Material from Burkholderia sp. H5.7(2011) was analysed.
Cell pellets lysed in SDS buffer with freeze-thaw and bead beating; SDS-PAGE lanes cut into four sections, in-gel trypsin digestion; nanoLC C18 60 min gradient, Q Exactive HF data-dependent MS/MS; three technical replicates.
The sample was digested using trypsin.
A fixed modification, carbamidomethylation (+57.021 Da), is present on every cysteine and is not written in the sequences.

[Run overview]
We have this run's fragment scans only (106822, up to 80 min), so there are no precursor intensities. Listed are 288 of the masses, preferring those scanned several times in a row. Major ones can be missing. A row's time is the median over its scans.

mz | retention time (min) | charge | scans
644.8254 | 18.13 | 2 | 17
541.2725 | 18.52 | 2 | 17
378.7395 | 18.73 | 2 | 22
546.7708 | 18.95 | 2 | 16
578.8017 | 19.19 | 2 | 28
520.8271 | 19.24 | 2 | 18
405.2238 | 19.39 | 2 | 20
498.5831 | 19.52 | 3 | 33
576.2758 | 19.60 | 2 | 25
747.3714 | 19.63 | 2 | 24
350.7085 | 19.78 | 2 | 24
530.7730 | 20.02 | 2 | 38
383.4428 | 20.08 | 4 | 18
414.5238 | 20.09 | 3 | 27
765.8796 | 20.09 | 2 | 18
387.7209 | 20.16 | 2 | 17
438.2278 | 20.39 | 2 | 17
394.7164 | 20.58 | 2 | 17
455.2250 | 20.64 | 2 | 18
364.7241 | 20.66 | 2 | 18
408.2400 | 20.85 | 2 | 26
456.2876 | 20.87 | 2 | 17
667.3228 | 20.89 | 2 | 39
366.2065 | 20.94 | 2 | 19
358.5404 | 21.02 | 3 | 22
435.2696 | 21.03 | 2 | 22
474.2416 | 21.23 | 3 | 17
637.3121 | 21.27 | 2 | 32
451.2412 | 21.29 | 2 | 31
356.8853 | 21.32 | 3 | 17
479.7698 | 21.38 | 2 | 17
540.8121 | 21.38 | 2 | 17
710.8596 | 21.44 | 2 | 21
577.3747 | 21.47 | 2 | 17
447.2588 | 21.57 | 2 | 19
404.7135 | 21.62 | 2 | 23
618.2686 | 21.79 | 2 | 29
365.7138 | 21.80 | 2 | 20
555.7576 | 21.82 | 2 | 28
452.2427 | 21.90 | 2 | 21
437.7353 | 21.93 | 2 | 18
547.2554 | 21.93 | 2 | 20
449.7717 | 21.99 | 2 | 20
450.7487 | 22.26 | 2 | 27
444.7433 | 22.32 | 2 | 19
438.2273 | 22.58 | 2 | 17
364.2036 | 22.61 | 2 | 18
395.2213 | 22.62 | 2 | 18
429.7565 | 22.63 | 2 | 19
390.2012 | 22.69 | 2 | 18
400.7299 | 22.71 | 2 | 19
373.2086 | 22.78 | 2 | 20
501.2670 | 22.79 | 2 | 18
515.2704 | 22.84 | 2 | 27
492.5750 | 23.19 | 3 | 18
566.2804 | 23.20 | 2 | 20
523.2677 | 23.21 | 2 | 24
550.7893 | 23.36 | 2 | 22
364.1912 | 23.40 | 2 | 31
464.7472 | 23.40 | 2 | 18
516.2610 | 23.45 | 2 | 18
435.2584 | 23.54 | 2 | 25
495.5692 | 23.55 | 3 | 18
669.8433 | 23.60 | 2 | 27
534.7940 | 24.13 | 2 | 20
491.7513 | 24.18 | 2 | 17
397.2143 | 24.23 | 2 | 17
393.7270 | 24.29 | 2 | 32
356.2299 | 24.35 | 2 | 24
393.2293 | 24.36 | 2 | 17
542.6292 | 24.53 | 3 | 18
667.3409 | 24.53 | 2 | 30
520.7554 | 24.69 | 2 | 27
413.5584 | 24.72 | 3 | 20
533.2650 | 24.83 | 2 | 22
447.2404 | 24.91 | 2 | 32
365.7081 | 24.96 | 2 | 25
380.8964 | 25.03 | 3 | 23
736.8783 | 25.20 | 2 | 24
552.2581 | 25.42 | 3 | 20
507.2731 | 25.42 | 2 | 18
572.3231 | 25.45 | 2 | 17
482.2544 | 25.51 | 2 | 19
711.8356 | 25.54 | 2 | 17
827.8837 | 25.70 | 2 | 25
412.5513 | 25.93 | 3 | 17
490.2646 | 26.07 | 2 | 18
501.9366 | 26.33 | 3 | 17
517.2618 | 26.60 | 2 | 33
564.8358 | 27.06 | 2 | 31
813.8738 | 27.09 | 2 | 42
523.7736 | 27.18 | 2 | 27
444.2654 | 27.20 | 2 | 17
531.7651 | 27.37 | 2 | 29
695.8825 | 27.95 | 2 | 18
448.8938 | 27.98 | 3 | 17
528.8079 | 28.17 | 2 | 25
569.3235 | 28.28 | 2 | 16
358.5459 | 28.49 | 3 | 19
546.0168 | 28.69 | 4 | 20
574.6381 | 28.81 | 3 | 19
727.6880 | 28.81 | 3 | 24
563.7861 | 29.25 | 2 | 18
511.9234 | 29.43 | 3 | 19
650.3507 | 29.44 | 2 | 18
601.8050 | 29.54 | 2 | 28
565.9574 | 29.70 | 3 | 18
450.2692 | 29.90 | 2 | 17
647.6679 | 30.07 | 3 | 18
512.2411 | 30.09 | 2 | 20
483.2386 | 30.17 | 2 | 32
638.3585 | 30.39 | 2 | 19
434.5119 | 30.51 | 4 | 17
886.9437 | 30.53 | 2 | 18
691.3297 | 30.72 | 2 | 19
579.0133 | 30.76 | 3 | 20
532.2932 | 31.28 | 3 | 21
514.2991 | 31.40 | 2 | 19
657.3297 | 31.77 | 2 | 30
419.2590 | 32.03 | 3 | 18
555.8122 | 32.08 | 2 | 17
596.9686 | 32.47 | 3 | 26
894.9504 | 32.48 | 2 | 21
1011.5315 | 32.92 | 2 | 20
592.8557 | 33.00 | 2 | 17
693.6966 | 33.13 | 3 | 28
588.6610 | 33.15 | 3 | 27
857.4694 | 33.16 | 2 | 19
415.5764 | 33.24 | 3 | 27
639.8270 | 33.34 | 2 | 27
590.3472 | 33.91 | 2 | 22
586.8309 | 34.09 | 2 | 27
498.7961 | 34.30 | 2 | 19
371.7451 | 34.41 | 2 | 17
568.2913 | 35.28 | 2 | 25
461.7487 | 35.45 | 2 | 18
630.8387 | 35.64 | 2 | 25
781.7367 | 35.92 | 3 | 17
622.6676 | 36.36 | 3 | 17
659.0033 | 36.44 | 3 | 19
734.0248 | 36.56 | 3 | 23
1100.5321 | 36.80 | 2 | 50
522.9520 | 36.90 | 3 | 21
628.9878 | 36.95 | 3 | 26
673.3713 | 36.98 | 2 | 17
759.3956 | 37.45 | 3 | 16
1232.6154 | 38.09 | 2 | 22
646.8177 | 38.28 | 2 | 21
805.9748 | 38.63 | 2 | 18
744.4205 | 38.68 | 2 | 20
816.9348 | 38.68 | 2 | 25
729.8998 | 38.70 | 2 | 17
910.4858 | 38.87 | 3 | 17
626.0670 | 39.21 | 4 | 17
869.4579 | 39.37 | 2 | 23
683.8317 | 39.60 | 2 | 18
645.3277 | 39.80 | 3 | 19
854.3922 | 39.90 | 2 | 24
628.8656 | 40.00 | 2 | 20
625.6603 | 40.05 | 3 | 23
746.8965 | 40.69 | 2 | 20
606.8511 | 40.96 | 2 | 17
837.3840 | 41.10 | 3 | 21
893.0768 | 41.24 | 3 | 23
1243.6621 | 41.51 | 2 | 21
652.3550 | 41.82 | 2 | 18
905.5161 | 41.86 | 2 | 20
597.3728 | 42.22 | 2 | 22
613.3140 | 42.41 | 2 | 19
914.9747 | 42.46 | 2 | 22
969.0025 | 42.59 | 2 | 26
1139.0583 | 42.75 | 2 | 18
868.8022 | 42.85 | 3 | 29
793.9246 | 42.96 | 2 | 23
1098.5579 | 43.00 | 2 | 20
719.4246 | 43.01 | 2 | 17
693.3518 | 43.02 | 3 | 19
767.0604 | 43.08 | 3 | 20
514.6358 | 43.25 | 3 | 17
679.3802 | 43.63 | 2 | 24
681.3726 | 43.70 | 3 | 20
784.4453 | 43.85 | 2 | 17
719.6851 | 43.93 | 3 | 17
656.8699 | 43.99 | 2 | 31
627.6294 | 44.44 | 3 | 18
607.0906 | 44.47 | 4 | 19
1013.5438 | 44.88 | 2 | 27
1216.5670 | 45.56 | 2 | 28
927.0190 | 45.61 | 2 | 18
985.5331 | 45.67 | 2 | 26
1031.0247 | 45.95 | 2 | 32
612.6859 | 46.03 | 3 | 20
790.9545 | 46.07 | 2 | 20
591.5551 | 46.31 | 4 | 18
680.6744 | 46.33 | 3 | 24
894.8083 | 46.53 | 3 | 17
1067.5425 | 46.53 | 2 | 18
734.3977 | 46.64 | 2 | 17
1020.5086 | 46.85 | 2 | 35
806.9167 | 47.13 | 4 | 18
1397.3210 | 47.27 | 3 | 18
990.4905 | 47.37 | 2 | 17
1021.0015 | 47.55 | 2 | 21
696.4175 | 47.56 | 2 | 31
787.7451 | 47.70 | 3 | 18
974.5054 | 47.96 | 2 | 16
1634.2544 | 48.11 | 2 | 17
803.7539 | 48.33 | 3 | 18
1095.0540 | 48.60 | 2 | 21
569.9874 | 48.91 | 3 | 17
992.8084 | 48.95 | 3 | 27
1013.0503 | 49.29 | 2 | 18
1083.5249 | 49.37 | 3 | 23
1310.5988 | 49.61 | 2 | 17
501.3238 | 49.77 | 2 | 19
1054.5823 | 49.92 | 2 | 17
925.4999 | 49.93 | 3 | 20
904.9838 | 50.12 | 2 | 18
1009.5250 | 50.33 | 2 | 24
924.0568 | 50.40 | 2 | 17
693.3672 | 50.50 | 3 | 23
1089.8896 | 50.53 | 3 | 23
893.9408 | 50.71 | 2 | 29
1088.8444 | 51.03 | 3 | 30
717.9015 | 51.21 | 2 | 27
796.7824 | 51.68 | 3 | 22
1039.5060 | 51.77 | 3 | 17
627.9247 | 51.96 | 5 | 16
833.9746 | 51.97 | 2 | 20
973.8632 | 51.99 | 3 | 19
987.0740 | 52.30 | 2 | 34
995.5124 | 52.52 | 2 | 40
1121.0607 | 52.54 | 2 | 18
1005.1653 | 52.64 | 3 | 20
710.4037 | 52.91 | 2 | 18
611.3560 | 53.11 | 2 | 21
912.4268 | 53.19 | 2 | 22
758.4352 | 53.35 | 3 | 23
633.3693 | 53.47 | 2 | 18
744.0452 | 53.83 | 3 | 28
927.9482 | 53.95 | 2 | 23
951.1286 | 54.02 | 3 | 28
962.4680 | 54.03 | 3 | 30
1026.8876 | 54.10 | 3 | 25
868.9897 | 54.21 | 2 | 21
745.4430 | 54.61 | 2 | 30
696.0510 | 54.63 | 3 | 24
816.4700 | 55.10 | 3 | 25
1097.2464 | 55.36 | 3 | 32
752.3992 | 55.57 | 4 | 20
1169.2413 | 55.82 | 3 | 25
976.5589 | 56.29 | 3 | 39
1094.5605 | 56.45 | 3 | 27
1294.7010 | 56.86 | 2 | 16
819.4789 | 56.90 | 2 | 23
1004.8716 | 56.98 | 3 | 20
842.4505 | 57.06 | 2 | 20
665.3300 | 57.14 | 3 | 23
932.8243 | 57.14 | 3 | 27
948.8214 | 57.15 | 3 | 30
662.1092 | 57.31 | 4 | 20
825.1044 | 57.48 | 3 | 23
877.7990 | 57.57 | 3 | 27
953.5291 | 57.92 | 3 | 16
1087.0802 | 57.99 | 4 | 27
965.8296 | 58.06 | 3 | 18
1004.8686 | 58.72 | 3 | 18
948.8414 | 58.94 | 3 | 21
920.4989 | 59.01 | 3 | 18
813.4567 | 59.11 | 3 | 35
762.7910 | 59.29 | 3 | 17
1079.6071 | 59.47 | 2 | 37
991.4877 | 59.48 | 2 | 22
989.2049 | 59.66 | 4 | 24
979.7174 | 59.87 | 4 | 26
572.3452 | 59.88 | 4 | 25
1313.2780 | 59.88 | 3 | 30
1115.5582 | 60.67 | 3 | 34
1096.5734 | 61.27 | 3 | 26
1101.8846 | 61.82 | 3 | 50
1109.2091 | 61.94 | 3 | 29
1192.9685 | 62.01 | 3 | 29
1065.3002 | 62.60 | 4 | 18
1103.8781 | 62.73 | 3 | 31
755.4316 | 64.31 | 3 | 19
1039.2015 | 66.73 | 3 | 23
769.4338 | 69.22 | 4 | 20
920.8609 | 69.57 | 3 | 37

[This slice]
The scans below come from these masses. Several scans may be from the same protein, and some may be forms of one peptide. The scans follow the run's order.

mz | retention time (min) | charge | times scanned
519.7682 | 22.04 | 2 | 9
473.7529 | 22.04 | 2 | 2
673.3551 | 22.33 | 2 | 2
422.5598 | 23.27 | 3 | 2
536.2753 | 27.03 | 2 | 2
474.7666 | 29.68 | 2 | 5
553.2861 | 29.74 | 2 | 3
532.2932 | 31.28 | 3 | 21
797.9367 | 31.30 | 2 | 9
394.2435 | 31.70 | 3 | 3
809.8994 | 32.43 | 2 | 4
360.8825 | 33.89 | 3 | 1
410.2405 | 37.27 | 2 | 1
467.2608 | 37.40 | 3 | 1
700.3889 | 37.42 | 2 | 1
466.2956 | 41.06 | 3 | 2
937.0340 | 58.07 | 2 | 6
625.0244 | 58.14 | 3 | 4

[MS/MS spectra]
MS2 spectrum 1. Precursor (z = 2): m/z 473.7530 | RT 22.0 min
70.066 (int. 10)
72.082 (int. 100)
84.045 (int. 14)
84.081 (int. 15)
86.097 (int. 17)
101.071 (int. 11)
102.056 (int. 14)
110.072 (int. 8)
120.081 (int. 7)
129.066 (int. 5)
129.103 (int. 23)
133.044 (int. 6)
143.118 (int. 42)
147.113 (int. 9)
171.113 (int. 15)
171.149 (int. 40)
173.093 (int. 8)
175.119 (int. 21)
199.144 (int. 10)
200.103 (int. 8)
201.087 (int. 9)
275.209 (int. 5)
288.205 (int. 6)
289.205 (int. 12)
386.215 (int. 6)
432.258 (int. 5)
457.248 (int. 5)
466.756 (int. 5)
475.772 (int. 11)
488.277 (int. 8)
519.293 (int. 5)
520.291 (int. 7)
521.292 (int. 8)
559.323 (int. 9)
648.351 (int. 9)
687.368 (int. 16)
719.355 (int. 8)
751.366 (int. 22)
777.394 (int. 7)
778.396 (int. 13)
Assignment: GIEQSASVR, 98%
Source protein: Membrane protein (VL15_01670, A0A0J5X6T4, Burkholderia cepacia)
Peak identities: immonium V = 72.082, immonium E-H2O = 84.045, immonium L/I = 86.097, immonium Q = 101.071, immonium E = 102.056, a2 = 143.118, b2 = 171.113, y1 = 175.119, y4 = 432.258, y5 = 519.293

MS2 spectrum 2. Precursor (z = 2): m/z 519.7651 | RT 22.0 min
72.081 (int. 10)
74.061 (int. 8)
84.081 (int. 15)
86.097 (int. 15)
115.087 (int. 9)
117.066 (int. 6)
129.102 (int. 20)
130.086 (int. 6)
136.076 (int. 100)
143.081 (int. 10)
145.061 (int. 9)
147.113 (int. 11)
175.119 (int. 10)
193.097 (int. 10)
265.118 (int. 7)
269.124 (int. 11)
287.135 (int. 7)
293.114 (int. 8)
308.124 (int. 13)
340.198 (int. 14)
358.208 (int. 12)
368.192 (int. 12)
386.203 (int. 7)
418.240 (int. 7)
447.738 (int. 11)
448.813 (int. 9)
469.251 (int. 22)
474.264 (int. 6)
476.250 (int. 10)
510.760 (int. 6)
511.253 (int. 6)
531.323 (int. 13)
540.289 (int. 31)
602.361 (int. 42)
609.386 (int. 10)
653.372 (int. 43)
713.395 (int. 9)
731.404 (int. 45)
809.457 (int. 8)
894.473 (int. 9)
Assignment: SGYEALRDK, 99%
Source protein: Uncharacterized protein (WI38_29575, A0A102NXE3, Burkholderia ubonensis)
Peak identities: immonium K-NH3 = 84.081, immonium L/I = 86.097, a2 = 117.066, y1-H2O = 129.102, y1-NH3 = 130.086, immonium Y = 136.076, b2 = 145.061, y1 = 147.113, internal YE-CO = 265.118, internal YE = 293.114, b3 = 308.124, y3 = 418.240, y7++ = 447.738, y8++ = 476.250, p-H2O++ = 510.760, p-NH3++ = 511.253, y4 = 531.323, y5 = 602.361, y6-H2O = 713.395, y6 = 731.404, y7 = 894.473

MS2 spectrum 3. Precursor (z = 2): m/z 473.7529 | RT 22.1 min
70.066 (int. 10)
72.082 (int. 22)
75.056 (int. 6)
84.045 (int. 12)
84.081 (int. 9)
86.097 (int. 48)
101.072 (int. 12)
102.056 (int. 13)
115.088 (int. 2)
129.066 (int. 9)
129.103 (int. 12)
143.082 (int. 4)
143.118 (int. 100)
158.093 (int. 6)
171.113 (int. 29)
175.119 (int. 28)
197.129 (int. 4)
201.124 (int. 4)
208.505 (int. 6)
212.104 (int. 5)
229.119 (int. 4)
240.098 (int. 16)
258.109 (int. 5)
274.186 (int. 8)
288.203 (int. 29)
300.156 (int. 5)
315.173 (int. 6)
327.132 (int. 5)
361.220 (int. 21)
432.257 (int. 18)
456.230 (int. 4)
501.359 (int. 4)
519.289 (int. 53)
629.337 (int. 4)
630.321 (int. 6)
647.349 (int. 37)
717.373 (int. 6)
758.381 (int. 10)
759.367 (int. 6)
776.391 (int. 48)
The same precursor as scan 1 and at about the same time. Recurring here: that scan's b2, y1, y4 and y5.
Assignment: GIEQSASVR, 99%
Source protein: Membrane protein (VL15_01670, A0A0J5X6T4, Burkholderia cepacia)
Peak identities: immonium V = 72.082, immonium E-H2O = 84.045, immonium L/I = 86.097, immonium Q = 101.072, immonium E = 102.056, a2 = 143.118, y1-NH3 = 158.093, b2 = 171.113, y1 = 175.119, internal EQ-H2O = 240.098, internal EQ = 258.109, y2 = 274.186, b3 = 300.156, y6-H2O++ = 315.173, y3 = 361.220, y4 = 432.257, y5 = 519.289, y6-H2O = 629.337, y6-NH3 = 630.321, y6 = 647.349, y7-H2O = 758.381, y7-NH3 = 759.367, y7 = 776.391

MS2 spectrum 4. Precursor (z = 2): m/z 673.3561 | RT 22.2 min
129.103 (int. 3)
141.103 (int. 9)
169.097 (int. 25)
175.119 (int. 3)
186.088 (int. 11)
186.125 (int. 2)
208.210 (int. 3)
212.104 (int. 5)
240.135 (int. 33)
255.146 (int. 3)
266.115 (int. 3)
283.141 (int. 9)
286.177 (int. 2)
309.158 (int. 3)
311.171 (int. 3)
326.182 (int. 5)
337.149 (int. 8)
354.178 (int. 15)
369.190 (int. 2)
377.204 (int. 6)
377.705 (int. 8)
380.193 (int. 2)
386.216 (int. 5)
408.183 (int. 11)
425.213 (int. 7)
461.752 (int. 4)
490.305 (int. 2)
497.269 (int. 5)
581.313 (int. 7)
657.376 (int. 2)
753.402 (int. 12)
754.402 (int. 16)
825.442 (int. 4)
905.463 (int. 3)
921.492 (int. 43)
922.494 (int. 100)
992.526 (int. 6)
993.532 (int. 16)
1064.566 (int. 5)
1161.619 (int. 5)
Assignment: ANPAAPAPAAQPNR, 99%
Source protein: Membrane protein (VL15_01670, A0A0J5X6T4, Burkholderia cepacia)
Peak identities: y1 = 175.119, b2 = 186.088, internal PAA = 240.135, a3 = 255.146, b3-NH3 = 266.115, b3 = 283.141, internal AAPA = 311.171, a4 = 326.182, b4-NH3 = 337.149, b4 = 354.178, y3-NH3 = 369.190, y7++ = 377.204, y3 = 386.216, b5 = 425.213, y7 = 753.402, y9 = 921.492, y10 = 992.526

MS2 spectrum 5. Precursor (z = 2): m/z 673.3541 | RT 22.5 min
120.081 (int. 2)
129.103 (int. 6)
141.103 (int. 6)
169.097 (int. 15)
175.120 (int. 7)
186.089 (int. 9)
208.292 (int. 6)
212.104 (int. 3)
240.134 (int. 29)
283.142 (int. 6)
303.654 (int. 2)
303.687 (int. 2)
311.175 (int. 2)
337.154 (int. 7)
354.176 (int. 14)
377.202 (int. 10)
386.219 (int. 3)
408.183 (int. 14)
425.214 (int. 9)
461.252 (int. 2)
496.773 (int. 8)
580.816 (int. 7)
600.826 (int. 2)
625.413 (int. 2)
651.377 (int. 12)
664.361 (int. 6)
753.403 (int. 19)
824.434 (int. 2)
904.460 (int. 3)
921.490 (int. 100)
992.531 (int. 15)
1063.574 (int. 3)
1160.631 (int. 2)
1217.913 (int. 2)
The same precursor as scan 4 and at about the same time. Shared peaks include that scan's b4, b5, y1, y3, y7, y7++, y9 and y10.
Assignment: ANPAAPAPAAQPNR, 99%
Source protein: Membrane protein (VL15_01670, A0A0J5X6T4, Burkholderia cepacia)
Peak identities: internal PA-CO = 141.103, internal PA = 169.097, y1 = 175.120, b2 = 186.089, internal NP = 212.104, internal PAA = 240.134, b3 = 283.142, internal AAPA = 311.175, b4-NH3 = 337.154, b4 = 354.176, y7++ = 377.202, y3 = 386.219, b5-NH3 = 408.183, b5 = 425.214, y9++ = 461.252, y10++ = 496.773, y12++ = 580.816, p-H2O++ = 664.361, y7 = 753.403, y8 = 824.434, y9-NH3 = 904.460, y9 = 921.490, y10 = 992.531, y11 = 1063.574, y12 = 1160.631

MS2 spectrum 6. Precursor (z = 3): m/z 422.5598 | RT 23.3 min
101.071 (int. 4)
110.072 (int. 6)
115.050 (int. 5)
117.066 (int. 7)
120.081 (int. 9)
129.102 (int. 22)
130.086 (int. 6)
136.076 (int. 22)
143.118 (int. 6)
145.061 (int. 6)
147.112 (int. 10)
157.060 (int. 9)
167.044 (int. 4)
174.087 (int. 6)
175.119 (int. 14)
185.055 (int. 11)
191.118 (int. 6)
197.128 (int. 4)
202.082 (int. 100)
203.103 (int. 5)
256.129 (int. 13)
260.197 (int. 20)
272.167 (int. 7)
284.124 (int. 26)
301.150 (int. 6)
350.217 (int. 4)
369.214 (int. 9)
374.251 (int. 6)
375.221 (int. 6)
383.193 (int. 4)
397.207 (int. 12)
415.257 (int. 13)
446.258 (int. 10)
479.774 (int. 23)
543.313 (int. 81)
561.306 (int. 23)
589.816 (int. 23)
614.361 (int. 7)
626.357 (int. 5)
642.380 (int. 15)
Against scan 2, the neutral mass is about 227.14 Da heavier. The peaks in common include scan 2's b2. Moved by the same mass, divided by the ion's charge: scan 2's y1 to 374.251 (y3 here), y7++ to 561.306 (y9++ here), y8++ to 589.816 (y10++ here).
Assignment: SGYEALRDKAR, 95%
Source protein: Uncharacterized protein (WI38_29575, A0A102NXE3, Burkholderia ubonensis)
Peak identities: a2 = 117.066, immonium Y = 136.076, b2 = 145.061, y1 = 175.119, y3 = 374.251, y7++ = 415.257, y8++ = 479.774, y9++ = 561.306, y10++ = 589.816

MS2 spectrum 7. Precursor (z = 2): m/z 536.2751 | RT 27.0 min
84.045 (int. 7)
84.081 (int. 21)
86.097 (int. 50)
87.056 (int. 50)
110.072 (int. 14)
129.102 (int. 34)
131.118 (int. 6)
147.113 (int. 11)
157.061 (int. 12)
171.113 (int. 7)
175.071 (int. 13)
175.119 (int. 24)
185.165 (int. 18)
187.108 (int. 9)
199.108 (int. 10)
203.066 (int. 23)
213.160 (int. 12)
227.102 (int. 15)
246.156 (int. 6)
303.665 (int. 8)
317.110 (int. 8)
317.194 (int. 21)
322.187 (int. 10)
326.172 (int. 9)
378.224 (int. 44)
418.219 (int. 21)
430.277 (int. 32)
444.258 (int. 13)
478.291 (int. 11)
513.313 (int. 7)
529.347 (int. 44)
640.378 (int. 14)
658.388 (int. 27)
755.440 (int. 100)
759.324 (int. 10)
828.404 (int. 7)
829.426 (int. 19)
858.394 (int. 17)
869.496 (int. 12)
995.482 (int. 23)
Assignment: SDNPEVLAAR, 99%
Source protein: UDP-N-acetylmuramate--L-alanine ligase (murC, A0A1R1JG00, Burkholderia ubonensis)
Peak identities: immonium E-H2O = 84.045, immonium L/I = 86.097, immonium N = 87.056, a2 = 175.071, y1 = 175.119, internal VL-CO = 185.165, internal PE-CO = 199.108, b2 = 203.066, internal VL = 213.160, internal PE = 227.102, y2 = 246.156, b3 = 317.110, y3 = 317.194, internal PEV = 326.172, y7++ = 378.224, y4 = 430.277, y5 = 529.347, y6-H2O = 640.378, y6 = 658.388, y7 = 755.440

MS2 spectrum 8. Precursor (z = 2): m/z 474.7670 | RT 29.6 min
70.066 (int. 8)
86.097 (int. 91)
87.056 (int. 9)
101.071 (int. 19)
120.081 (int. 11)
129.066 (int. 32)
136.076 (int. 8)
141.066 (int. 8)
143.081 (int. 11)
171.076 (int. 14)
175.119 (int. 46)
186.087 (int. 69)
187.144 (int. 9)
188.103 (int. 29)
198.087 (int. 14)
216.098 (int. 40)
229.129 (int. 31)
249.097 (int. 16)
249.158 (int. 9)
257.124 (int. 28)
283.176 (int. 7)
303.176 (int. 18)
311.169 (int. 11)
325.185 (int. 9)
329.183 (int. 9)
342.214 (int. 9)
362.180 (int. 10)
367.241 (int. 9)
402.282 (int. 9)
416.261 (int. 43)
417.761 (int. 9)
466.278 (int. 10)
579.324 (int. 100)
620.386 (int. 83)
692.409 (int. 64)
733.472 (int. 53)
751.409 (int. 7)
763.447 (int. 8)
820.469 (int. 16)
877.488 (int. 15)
Assignment: AGGALYLQR, 99%
Source protein: Bifunctional protein PutA (putA, A0A102LNN3, Burkholderia ubonensis)
Peak identities: immonium L/I = 86.097, a2 = 101.071, b2 = 129.066, immonium Y = 136.076, y1 = 175.119, b3 = 186.087, a4 = 229.129, b4 = 257.124, y2 = 303.176, y3 = 416.261, y4 = 579.324, y5 = 692.409, y6 = 763.447, y7 = 820.469, y8 = 877.488

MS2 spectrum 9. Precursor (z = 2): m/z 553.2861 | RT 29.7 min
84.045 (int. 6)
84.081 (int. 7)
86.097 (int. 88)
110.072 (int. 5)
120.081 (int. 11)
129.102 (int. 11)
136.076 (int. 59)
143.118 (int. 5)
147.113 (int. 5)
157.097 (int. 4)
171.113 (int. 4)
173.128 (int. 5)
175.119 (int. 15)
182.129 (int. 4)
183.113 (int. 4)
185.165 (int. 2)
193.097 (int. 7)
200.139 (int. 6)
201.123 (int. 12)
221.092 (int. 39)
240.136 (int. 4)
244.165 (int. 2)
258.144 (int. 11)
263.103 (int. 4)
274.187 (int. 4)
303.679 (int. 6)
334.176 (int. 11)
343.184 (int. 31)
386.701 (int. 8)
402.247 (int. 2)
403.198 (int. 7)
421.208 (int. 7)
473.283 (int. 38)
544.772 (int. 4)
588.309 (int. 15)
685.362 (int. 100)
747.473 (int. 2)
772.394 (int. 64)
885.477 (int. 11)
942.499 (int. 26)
Assignment: YGLSPDAQVR, 99%
Source protein: UDP-N-acetylmuramate--L-alanine ligase (murC, A0A1R1JG00, Burkholderia ubonensis)
Peak identities: immonium Q-NH3 = 84.045, immonium L/I = 86.097, immonium Y = 136.076, internal GL-CO = 143.118, internal GL = 171.113, internal LS-CO = 173.128, y1 = 175.119, internal LS-H2O = 183.113, a2 = 193.097, internal LS = 201.123, b2 = 221.092, internal GLS-H2O = 240.136, internal GLS = 258.144, y2 = 274.187, b3 = 334.176, y6++ = 343.184, y7++ = 386.701, y3 = 402.247, b4-H2O = 403.198, b4 = 421.208, y4 = 473.283, p-NH3++ = 544.772, y5 = 588.309, y6 = 685.362, y7 = 772.394, y8 = 885.477, y9 = 942.499

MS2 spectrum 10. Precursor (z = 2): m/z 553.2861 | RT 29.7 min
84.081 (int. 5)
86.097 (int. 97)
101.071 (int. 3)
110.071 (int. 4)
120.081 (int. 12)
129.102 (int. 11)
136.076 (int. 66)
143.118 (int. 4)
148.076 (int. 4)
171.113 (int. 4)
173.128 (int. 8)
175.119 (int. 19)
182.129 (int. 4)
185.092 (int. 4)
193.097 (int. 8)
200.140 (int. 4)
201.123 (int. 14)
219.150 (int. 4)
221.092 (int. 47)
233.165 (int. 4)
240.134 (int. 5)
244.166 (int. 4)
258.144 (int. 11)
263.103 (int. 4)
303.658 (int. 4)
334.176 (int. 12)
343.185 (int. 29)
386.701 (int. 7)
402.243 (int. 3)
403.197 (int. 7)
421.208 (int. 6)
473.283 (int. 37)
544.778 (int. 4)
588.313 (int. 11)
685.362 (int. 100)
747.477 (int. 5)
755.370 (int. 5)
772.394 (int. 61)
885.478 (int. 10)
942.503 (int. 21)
Same precursor as scan 9 and at about the same time. Shared peaks include scan 9's y4, y5, y6, y6++, y7, y7++, y8 and y9.
Assignment: YGLSPDAQVR, 99%
Source protein: UDP-N-acetylmuramate--L-alanine ligase (murC, A0A1R1JG00, Burkholderia ubonensis)
Peak identities: immonium L/I = 86.097, immonium Q = 101.071, immonium Y = 136.076, internal GL-CO = 143.118, internal GL = 171.113, internal LS-CO = 173.128, y1 = 175.119, internal SP = 185.092, a2 = 193.097, internal LS = 201.123, b2 = 221.092, internal GLS-H2O = 240.134, internal GLS = 258.144, b3 = 334.176, y6++ = 343.185, y7++ = 386.701, y3 = 402.243, b4-H2O = 403.197, b4 = 421.208, y4 = 473.283, y5 = 588.313, y6 = 685.362, y7-NH3 = 755.370, y7 = 772.394, y8 = 885.478, y9 = 942.503

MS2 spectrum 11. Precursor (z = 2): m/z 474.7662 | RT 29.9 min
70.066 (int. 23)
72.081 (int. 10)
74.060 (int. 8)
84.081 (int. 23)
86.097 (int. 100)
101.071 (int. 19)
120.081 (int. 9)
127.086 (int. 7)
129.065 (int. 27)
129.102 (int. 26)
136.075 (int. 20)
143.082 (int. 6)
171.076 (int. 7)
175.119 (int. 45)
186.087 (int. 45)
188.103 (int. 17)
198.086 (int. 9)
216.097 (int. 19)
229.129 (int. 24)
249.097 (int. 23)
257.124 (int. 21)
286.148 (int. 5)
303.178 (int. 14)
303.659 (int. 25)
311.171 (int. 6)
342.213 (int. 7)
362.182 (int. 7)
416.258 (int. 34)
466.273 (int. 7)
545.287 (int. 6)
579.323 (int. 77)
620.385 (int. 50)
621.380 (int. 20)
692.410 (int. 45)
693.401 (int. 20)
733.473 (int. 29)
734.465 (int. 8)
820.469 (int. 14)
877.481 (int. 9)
The same precursor as scan 8 and at about the same time. Recurring here: scan 8's b4, y1, y2, y3, y4, y5, y7 and y8.
Assignment: AGGALYLQR, 99%
Source protein: Bifunctional protein PutA (putA, A0A102LNN3, Burkholderia ubonensis)
Peak identities: immonium L/I = 86.097, a2 = 101.071, b2 = 129.065, immonium Y = 136.075, y1 = 175.119, b3 = 186.087, a4 = 229.129, b4 = 257.124, y2-NH3 = 286.148, y2 = 303.178, y3 = 416.258, y4 = 579.323, y5 = 692.410, y7 = 820.469, y8 = 877.481

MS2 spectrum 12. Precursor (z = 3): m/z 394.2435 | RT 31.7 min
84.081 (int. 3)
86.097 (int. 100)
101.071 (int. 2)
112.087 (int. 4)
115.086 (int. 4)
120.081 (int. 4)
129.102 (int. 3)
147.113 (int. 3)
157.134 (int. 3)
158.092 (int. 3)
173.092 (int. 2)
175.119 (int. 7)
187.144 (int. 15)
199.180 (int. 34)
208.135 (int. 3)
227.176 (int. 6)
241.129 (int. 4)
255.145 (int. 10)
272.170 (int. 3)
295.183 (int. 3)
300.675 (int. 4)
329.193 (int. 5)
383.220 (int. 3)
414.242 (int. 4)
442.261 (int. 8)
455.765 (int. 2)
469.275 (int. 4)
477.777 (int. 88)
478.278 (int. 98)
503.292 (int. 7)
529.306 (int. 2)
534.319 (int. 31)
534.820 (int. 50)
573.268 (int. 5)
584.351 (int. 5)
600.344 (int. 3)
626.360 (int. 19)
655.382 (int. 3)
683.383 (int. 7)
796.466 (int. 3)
Assignment: LLATRPSGLPR, 99%
Source protein: Bifunctional protein PutA (putA, A0A102LNN3, Burkholderia ubonensis)
Peak identities: immonium L/I = 86.097, immonium R-NH3 = 112.087, y1-NH3 = 158.092, internal AT = 173.092, y1 = 175.119, a2 = 199.180, b2 = 227.176, y2-NH3 = 255.145, y2 = 272.170, internal ATR = 329.193, y7-NH3++ = 383.220, y8++ = 442.261, y9++ = 477.777, y9++ M+1 = 478.278, y5 = 529.306, y10++ = 534.319, y6 = 626.360, b8 = 796.466
Probably co-isolated: RVSALGPGGLTR (3+), giving b4 = 414.242, y5 = 503.292, b6 = 584.351, y6 = 600.344

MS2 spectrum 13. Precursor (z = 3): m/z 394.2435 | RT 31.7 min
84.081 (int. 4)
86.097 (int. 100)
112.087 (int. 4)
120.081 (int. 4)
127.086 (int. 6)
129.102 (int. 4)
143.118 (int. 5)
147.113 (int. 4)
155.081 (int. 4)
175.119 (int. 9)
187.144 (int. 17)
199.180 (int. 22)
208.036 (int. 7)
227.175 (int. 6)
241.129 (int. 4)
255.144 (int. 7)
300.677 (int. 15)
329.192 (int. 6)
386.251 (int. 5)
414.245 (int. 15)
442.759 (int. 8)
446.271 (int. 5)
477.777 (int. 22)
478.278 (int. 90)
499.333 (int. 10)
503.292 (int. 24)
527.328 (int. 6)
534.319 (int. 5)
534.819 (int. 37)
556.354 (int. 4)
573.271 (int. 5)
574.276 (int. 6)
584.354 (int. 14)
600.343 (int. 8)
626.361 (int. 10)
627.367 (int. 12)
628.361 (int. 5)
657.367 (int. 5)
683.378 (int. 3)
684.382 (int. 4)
The same precursor as scan 12 and at about the same time. The peaks in common include scan 12's b2, y1, y6, y9++ and y10++.
Assignment: LLATRPSGLPR, 90%
Source protein: Bifunctional protein PutA (putA, A0A102LNN3, Burkholderia ubonensis)
Peak identities: immonium L/I = 86.097, immonium R-NH3 = 112.087, y1 = 175.119, a2 = 199.180, b2 = 227.175, y2-NH3 = 255.144, internal ATR = 329.192, b9-H2O++ = 446.271, y9++ = 477.777, y10++ = 534.319, y6 = 626.361
Probably co-isolated: RVSALGPGGLTR (3+), giving b4 = 414.245, y5 = 503.292, b5 = 527.328, b6 = 584.354, y6 = 600.343, y7 = 657.367

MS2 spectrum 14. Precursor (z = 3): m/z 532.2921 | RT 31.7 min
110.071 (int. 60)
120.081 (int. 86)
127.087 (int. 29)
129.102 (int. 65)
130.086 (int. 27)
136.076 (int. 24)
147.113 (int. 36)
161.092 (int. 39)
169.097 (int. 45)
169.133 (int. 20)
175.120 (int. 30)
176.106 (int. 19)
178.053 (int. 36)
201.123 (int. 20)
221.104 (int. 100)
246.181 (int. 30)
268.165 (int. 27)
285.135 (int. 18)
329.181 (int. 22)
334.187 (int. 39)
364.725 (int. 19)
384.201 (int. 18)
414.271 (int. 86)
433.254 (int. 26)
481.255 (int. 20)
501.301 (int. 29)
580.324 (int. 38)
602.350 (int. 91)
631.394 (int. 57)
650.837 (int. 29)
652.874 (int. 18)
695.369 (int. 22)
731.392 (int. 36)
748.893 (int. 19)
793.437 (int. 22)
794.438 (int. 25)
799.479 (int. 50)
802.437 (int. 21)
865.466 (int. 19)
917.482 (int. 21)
Assignment: APLHFLNAETSPAVK, 75%
Peak identities: immonium H = 110.071, immonium F = 120.081, y1-H2O = 129.102, y1-NH3 = 130.086, y1 = 147.113, b2 = 169.097, y2 = 246.181, internal PAV = 268.165, y4 = 414.271, y5 = 501.301, y6 = 602.350, y7 = 731.392, b7 = 793.437, y8 = 802.437

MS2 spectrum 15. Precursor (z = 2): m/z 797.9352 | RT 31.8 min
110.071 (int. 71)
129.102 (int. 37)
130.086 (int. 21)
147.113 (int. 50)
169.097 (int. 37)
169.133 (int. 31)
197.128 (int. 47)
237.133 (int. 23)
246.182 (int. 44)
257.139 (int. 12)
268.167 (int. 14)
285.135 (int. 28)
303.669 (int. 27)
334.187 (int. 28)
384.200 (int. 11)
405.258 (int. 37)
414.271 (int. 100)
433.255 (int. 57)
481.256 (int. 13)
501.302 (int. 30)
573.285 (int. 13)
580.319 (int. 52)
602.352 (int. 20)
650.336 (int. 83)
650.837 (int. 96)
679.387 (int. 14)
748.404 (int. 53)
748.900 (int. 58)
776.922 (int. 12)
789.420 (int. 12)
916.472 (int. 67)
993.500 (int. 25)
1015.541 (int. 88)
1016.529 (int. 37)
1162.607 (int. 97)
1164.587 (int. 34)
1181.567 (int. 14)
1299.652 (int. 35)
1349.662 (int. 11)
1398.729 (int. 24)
Assignment: APLHFLNAETSPAVK, 75%
Peak identities: immonium H = 110.071, y1-H2O = 129.102, y1-NH3 = 130.086, y1 = 147.113, b2 = 169.097, y2 = 246.182, internal PAV = 268.167, y4 = 414.271, y5 = 501.302, y6 = 602.352, b6 = 679.387, p-NH3++ = 789.420, y9 = 916.472, b9 = 993.500

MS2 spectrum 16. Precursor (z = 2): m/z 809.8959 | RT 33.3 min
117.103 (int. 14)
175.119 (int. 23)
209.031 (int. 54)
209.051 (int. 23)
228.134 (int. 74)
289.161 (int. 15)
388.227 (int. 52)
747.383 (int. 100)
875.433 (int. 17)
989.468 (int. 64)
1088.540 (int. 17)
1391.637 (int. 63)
Assignment: VQTDSVNQPFDVNR, 99%
Source protein: peptidoglycan glycosyltransferase (DM43_5481, A0AA88ZBH9, Burkholderia cepacia)
Peak identities: y1 = 175.119, b2 = 228.134, y2 = 289.161, y3 = 388.227, y6 = 747.383, y7 = 875.433, y8 = 989.468, y9 = 1088.540, y12 = 1391.637

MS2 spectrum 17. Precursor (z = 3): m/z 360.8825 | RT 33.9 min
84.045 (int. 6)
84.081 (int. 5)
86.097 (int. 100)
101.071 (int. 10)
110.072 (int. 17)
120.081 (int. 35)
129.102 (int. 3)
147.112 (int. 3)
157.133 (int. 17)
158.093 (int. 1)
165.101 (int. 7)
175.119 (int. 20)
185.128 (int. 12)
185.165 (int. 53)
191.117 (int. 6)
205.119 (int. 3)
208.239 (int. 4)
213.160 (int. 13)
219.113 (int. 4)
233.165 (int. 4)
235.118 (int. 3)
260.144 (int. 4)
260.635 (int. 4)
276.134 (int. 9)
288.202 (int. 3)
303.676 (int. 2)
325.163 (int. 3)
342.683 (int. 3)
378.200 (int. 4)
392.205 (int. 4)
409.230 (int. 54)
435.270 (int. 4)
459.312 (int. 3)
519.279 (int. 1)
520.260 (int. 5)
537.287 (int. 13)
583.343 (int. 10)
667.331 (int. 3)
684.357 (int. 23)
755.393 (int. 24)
Assignment: LVLAFQPHR, 99%
Source protein: UDP-N-acetylmuramate--L-alanine ligase (murC, A0A1R1JG00, Burkholderia ubonensis)
Peak identities: immonium Q-NH3 = 84.045, immonium L/I = 86.097, immonium Q = 101.071, immonium H = 110.072, immonium F = 120.081, internal LA-CO = 157.133, y1-NH3 = 158.093, y1 = 175.119, internal LA = 185.128, a2 = 185.165, internal AF-CO = 191.117, y3++ = 205.119, b2 = 213.160, internal AF = 219.113, internal PH = 235.118, y4-NH3++ = 260.635, internal FQ = 276.134, y5++ = 342.683, y6++ = 378.200, y3-NH3 = 392.205, y3 = 409.230, y4-H2O = 519.279, y4-NH3 = 520.260, y4 = 537.287, y5-NH3 = 667.331, y5 = 684.357, y6 = 755.393

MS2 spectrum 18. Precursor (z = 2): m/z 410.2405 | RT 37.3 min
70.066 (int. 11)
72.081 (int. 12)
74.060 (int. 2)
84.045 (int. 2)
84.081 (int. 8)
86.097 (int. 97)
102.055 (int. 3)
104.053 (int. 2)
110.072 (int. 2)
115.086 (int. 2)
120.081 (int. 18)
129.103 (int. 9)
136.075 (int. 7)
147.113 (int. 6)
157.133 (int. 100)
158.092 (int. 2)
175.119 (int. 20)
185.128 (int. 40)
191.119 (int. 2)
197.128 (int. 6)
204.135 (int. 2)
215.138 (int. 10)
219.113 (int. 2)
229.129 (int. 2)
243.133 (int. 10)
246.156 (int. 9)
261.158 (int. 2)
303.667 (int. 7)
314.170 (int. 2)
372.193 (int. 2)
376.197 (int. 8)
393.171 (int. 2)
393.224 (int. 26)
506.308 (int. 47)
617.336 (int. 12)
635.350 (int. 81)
Assignment: LAELFAR, 99%
Source protein: Carrier domain-containing protein (WJ96_13140, A0AAW3MSF5, Burkholderia ubonensis)
Peak identities: immonium E-H2O = 84.045, immonium L/I = 86.097, immonium E = 102.055, immonium F = 120.081, a2 = 157.133, y1-NH3 = 158.092, y1 = 175.119, b2 = 185.128, internal FA-CO = 191.119, internal EL-CO = 215.138, internal FA = 219.113, y2-NH3 = 229.129, internal EL = 243.133, y2 = 246.156, internal LF = 261.158, b3 = 314.170, y3-NH3 = 376.197, y3 = 393.224, y4 = 506.308, y5-H2O = 617.336, y5 = 635.350

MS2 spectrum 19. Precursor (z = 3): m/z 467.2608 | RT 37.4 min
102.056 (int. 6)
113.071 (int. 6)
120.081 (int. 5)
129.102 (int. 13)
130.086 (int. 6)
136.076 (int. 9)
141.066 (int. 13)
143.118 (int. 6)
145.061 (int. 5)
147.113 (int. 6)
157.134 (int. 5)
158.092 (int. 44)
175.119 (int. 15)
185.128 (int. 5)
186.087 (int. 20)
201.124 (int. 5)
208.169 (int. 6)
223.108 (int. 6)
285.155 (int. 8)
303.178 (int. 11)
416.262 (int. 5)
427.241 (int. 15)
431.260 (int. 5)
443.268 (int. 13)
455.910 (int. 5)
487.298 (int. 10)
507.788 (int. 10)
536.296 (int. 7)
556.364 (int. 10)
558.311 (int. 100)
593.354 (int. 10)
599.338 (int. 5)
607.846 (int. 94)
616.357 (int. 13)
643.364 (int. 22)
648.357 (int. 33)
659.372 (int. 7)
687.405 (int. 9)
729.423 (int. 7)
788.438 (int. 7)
Assignment: NAVTERLEALGAR, 99%
Source protein: UDP-N-acetylmuramate--L-alanine ligase (murC, A0A1R1JG00, Burkholderia ubonensis)
Peak identities: immonium E = 102.056, internal AL-CO = 157.134, a2 = 158.092, y1 = 175.119, internal AL = 185.128, b2 = 186.087, internal VT = 201.124, b3 = 285.155, y3 = 303.178, y4 = 416.262, y8++ = 443.268, y5 = 487.298, y9++ = 507.788, y10++ = 558.311, y11-NH3++ = 599.338, y11++ = 607.846, y12++ = 643.364, y7 = 729.423

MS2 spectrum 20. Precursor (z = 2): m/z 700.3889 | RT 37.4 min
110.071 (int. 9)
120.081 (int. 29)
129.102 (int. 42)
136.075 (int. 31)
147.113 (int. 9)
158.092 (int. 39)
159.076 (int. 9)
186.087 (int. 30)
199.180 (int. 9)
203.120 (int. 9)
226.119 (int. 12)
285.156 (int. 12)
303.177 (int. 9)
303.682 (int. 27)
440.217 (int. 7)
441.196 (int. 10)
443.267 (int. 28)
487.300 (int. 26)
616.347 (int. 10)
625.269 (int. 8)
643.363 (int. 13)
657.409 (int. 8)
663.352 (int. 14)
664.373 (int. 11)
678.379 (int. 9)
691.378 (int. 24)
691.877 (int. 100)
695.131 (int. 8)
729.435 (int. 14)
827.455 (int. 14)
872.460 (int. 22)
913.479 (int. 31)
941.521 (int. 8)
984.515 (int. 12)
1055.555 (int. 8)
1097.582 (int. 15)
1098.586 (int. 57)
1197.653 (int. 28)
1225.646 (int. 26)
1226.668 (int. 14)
Same neutral mass as scan 19, at another charge and at about the same time. Shared peaks include that scan's b2, b3, y3, y5, y7, y8++ and y12++.
Assignment: NAVTERLEALGAR, 99%
Source protein: UDP-N-acetylmuramate--L-alanine ligase (murC, A0A1R1JG00, Burkholderia ubonensis)
Peak identities: a2 = 158.092, b2 = 186.087, b3 = 285.156, y3 = 303.177, y8++ = 443.267, y5 = 487.300, y6 = 616.347, y12++ = 643.363, p-H2O++ = 691.378, p-NH3++ = 691.877, y7 = 729.435, b8 = 913.479, b9 = 984.515, b10 = 1097.582, y10-NH3 = 1098.586, y11-NH3 = 1197.653, b12 = 1225.646

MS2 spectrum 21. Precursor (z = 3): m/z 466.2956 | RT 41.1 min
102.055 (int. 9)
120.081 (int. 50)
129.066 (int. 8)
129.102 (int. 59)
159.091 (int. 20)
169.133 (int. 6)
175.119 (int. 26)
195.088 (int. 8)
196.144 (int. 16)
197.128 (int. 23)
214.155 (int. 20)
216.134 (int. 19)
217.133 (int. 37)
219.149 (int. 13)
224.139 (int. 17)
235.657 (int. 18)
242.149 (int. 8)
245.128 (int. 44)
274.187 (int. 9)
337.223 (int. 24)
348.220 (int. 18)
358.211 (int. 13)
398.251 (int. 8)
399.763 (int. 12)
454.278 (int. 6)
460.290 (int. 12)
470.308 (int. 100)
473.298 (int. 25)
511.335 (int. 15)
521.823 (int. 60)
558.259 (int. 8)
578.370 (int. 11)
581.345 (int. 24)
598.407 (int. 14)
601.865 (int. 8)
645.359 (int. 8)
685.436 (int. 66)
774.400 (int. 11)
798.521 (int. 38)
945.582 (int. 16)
Assignment: QIIPFISKPVVR, 99%
Source protein: UDP-N-acetylmuramate--L-alanine ligase (murC, A0A1R1JG00, Burkholderia ubonensis)
Peak identities: immonium F = 120.081, internal PV-CO = 169.133, y1 = 175.119, internal PV = 197.128, a2 = 214.155, internal SK = 216.134, internal PF-CO = 217.133, b2-H2O = 224.139, y4++ = 235.657, b2 = 242.149, internal PF = 245.128, y2 = 274.187, b3-H2O = 337.223, y9+++ = 348.220, internal IPF = 358.211, y7++ = 399.763, p-H2O+++ = 460.290, y4 = 470.308, y8++ = 473.298, y9++ = 521.823, y10++ = 578.370, b5-H2O = 581.345, y5 = 598.407, y6 = 685.436, y7 = 798.521, y8 = 945.582

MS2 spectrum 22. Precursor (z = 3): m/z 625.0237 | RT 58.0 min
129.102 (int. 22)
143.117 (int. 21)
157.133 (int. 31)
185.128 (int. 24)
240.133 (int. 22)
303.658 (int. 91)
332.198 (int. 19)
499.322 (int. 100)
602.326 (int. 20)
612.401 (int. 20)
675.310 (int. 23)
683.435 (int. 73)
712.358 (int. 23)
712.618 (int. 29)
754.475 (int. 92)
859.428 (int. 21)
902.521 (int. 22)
Assignment: ALFAGAAGEALFAALPAALK, 90%
Source protein: Bifunctional protein PutA (putA, A0A102LNN3, Burkholderia ubonensis)
Peak identities: y1-H2O = 129.102, a2 = 157.133, b2 = 185.128, internal PAA = 240.133, b3 = 332.198, y5 = 499.322, b7 = 602.326, y6 = 612.401, y7 = 683.435, y8 = 754.475, b10 = 859.428

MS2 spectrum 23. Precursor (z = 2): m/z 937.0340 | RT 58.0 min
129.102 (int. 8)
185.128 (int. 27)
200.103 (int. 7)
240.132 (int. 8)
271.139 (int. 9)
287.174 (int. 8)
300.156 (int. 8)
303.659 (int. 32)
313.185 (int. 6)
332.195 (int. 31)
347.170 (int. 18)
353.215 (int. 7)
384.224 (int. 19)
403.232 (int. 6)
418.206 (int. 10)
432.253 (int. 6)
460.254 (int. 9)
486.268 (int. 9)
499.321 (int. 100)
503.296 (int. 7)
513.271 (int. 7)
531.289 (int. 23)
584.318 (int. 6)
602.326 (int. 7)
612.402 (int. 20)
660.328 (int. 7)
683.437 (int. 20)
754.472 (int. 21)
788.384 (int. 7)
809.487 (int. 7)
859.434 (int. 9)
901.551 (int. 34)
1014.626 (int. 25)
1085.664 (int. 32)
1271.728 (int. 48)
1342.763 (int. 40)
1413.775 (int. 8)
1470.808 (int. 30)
Same neutral mass as scan 22, in a different charge state and at about the same time. Recurring here: scan 22's b2, b3, b7, b10, y5, y6, y7 and y8.
Assignment: ALFAGAAGEALFAALPAALK, 99%
Source protein: Bifunctional protein PutA (putA, A0A102LNN3, Burkholderia ubonensis)
Peak identities: y1-H2O = 129.102, b2 = 185.128, internal AGA = 200.103, internal PAA = 240.132, internal AGAA = 271.139, b3 = 332.195, internal FAGA = 347.170, internal AALP = 353.215, b4 = 403.232, b5 = 460.254, y5 = 499.321, a6 = 503.296, b6-H2O = 513.271, b6 = 531.289, b7-H2O = 584.318, b7 = 602.326, y6 = 612.402, y7 = 683.437, y8 = 754.472, b9 = 788.384, b10 = 859.434, y9 = 901.551, y10 = 1014.626, y11 = 1085.664, y13 = 1271.728, y14 = 1342.763, y15 = 1413.775, y16 = 1470.808

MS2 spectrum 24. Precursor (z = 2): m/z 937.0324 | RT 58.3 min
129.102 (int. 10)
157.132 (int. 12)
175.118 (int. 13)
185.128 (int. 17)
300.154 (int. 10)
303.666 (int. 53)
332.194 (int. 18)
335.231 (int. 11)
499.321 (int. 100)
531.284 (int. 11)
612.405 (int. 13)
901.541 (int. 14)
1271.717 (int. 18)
Same neutral mass as scan 22, at another charge and at about the same time. The peaks in common include scan 22's b2, b3, y5 and y6.
Assignment: ALFAGAAGEALFAALPAALK, 90%
Source protein: Bifunctional protein PutA (putA, A0A102LNN3, Burkholderia ubonensis)
Peak identities: y1-H2O = 129.102, a2 = 157.132, b2 = 185.128, b3 = 332.194, y5 = 499.321, b6 = 531.284, y6 = 612.405, y9 = 901.541, y13 = 1271.717

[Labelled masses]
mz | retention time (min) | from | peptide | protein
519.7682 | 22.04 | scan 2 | SGYEALRDK | Uncharacterized protein (A0A102NXE3)
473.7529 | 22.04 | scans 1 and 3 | GIEQSASVR | Membrane protein (A0A0J5X6T4)
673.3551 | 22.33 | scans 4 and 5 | ANPAAPAPAAQPNR | Membrane protein (A0A0J5X6T4)
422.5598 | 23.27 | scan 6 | SGYEALRDKAR | Uncharacterized protein (A0A102NXE3)
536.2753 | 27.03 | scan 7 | SDNPEVLAAR | murC
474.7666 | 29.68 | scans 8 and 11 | AGGALYLQR | putA
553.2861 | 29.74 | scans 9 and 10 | YGLSPDAQVR | murC
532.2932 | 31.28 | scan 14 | APLHFLNAETSPAVK (uncertain) | -
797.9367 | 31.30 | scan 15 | APLHFLNAETSPAVK (uncertain) | -
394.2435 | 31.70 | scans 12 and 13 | LLATRPSGLPR | putA
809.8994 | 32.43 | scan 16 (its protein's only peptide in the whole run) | VQTDSVNQPFDVNR | peptidoglycan glycosyltransferase (A0AA88ZBH9) (rests on one peptide)
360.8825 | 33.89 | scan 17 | LVLAFQPHR | murC
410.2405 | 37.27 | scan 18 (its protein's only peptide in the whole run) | LAELFAR | Carrier domain-containing protein (A0AAW3MSF5) (rests on one peptide)
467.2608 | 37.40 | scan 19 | NAVTERLEALGAR | murC
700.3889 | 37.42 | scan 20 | NAVTERLEALGAR | murC
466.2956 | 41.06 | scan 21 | QIIPFISKPVVR | murC
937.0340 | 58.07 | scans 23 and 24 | ALFAGAAGEALFAALPAALK | putA
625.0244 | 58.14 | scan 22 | ALFAGAAGEALFAALPAALK | putA

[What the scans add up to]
- Scans 1, 3, 4 and 5: 2 peptides of Membrane protein (VL15_01670, A0A0J5X6T4, Burkholderia cepacia). These scans cover residues 82-95 and 297-305 of its 346 residues.
- Scans 2 and 6: 2 peptides of Uncharacterized protein (WI38_29575, A0A102NXE3, Burkholderia ubonensis). These scans cover residues 64-74 of its 83 residues.
- Scans 7, 9, 10, 17, 19, 20 and 21: 5 peptides of UDP-N-acetylmuramate--L-alanine ligase (murC, A0A1R1JG00, Burkholderia ubonensis). These scans cover residues 40-52, 76-85, 224-245 and 357-365 of its 465 residues.
- Scans 8, 11, 12, 13, 22, 23 and 24: 3 peptides of Bifunctional protein PutA (putA, A0A102LNN3, Burkholderia ubonensis). These scans cover residues 1086-1105 and 1207-1226 of its 1312 residues.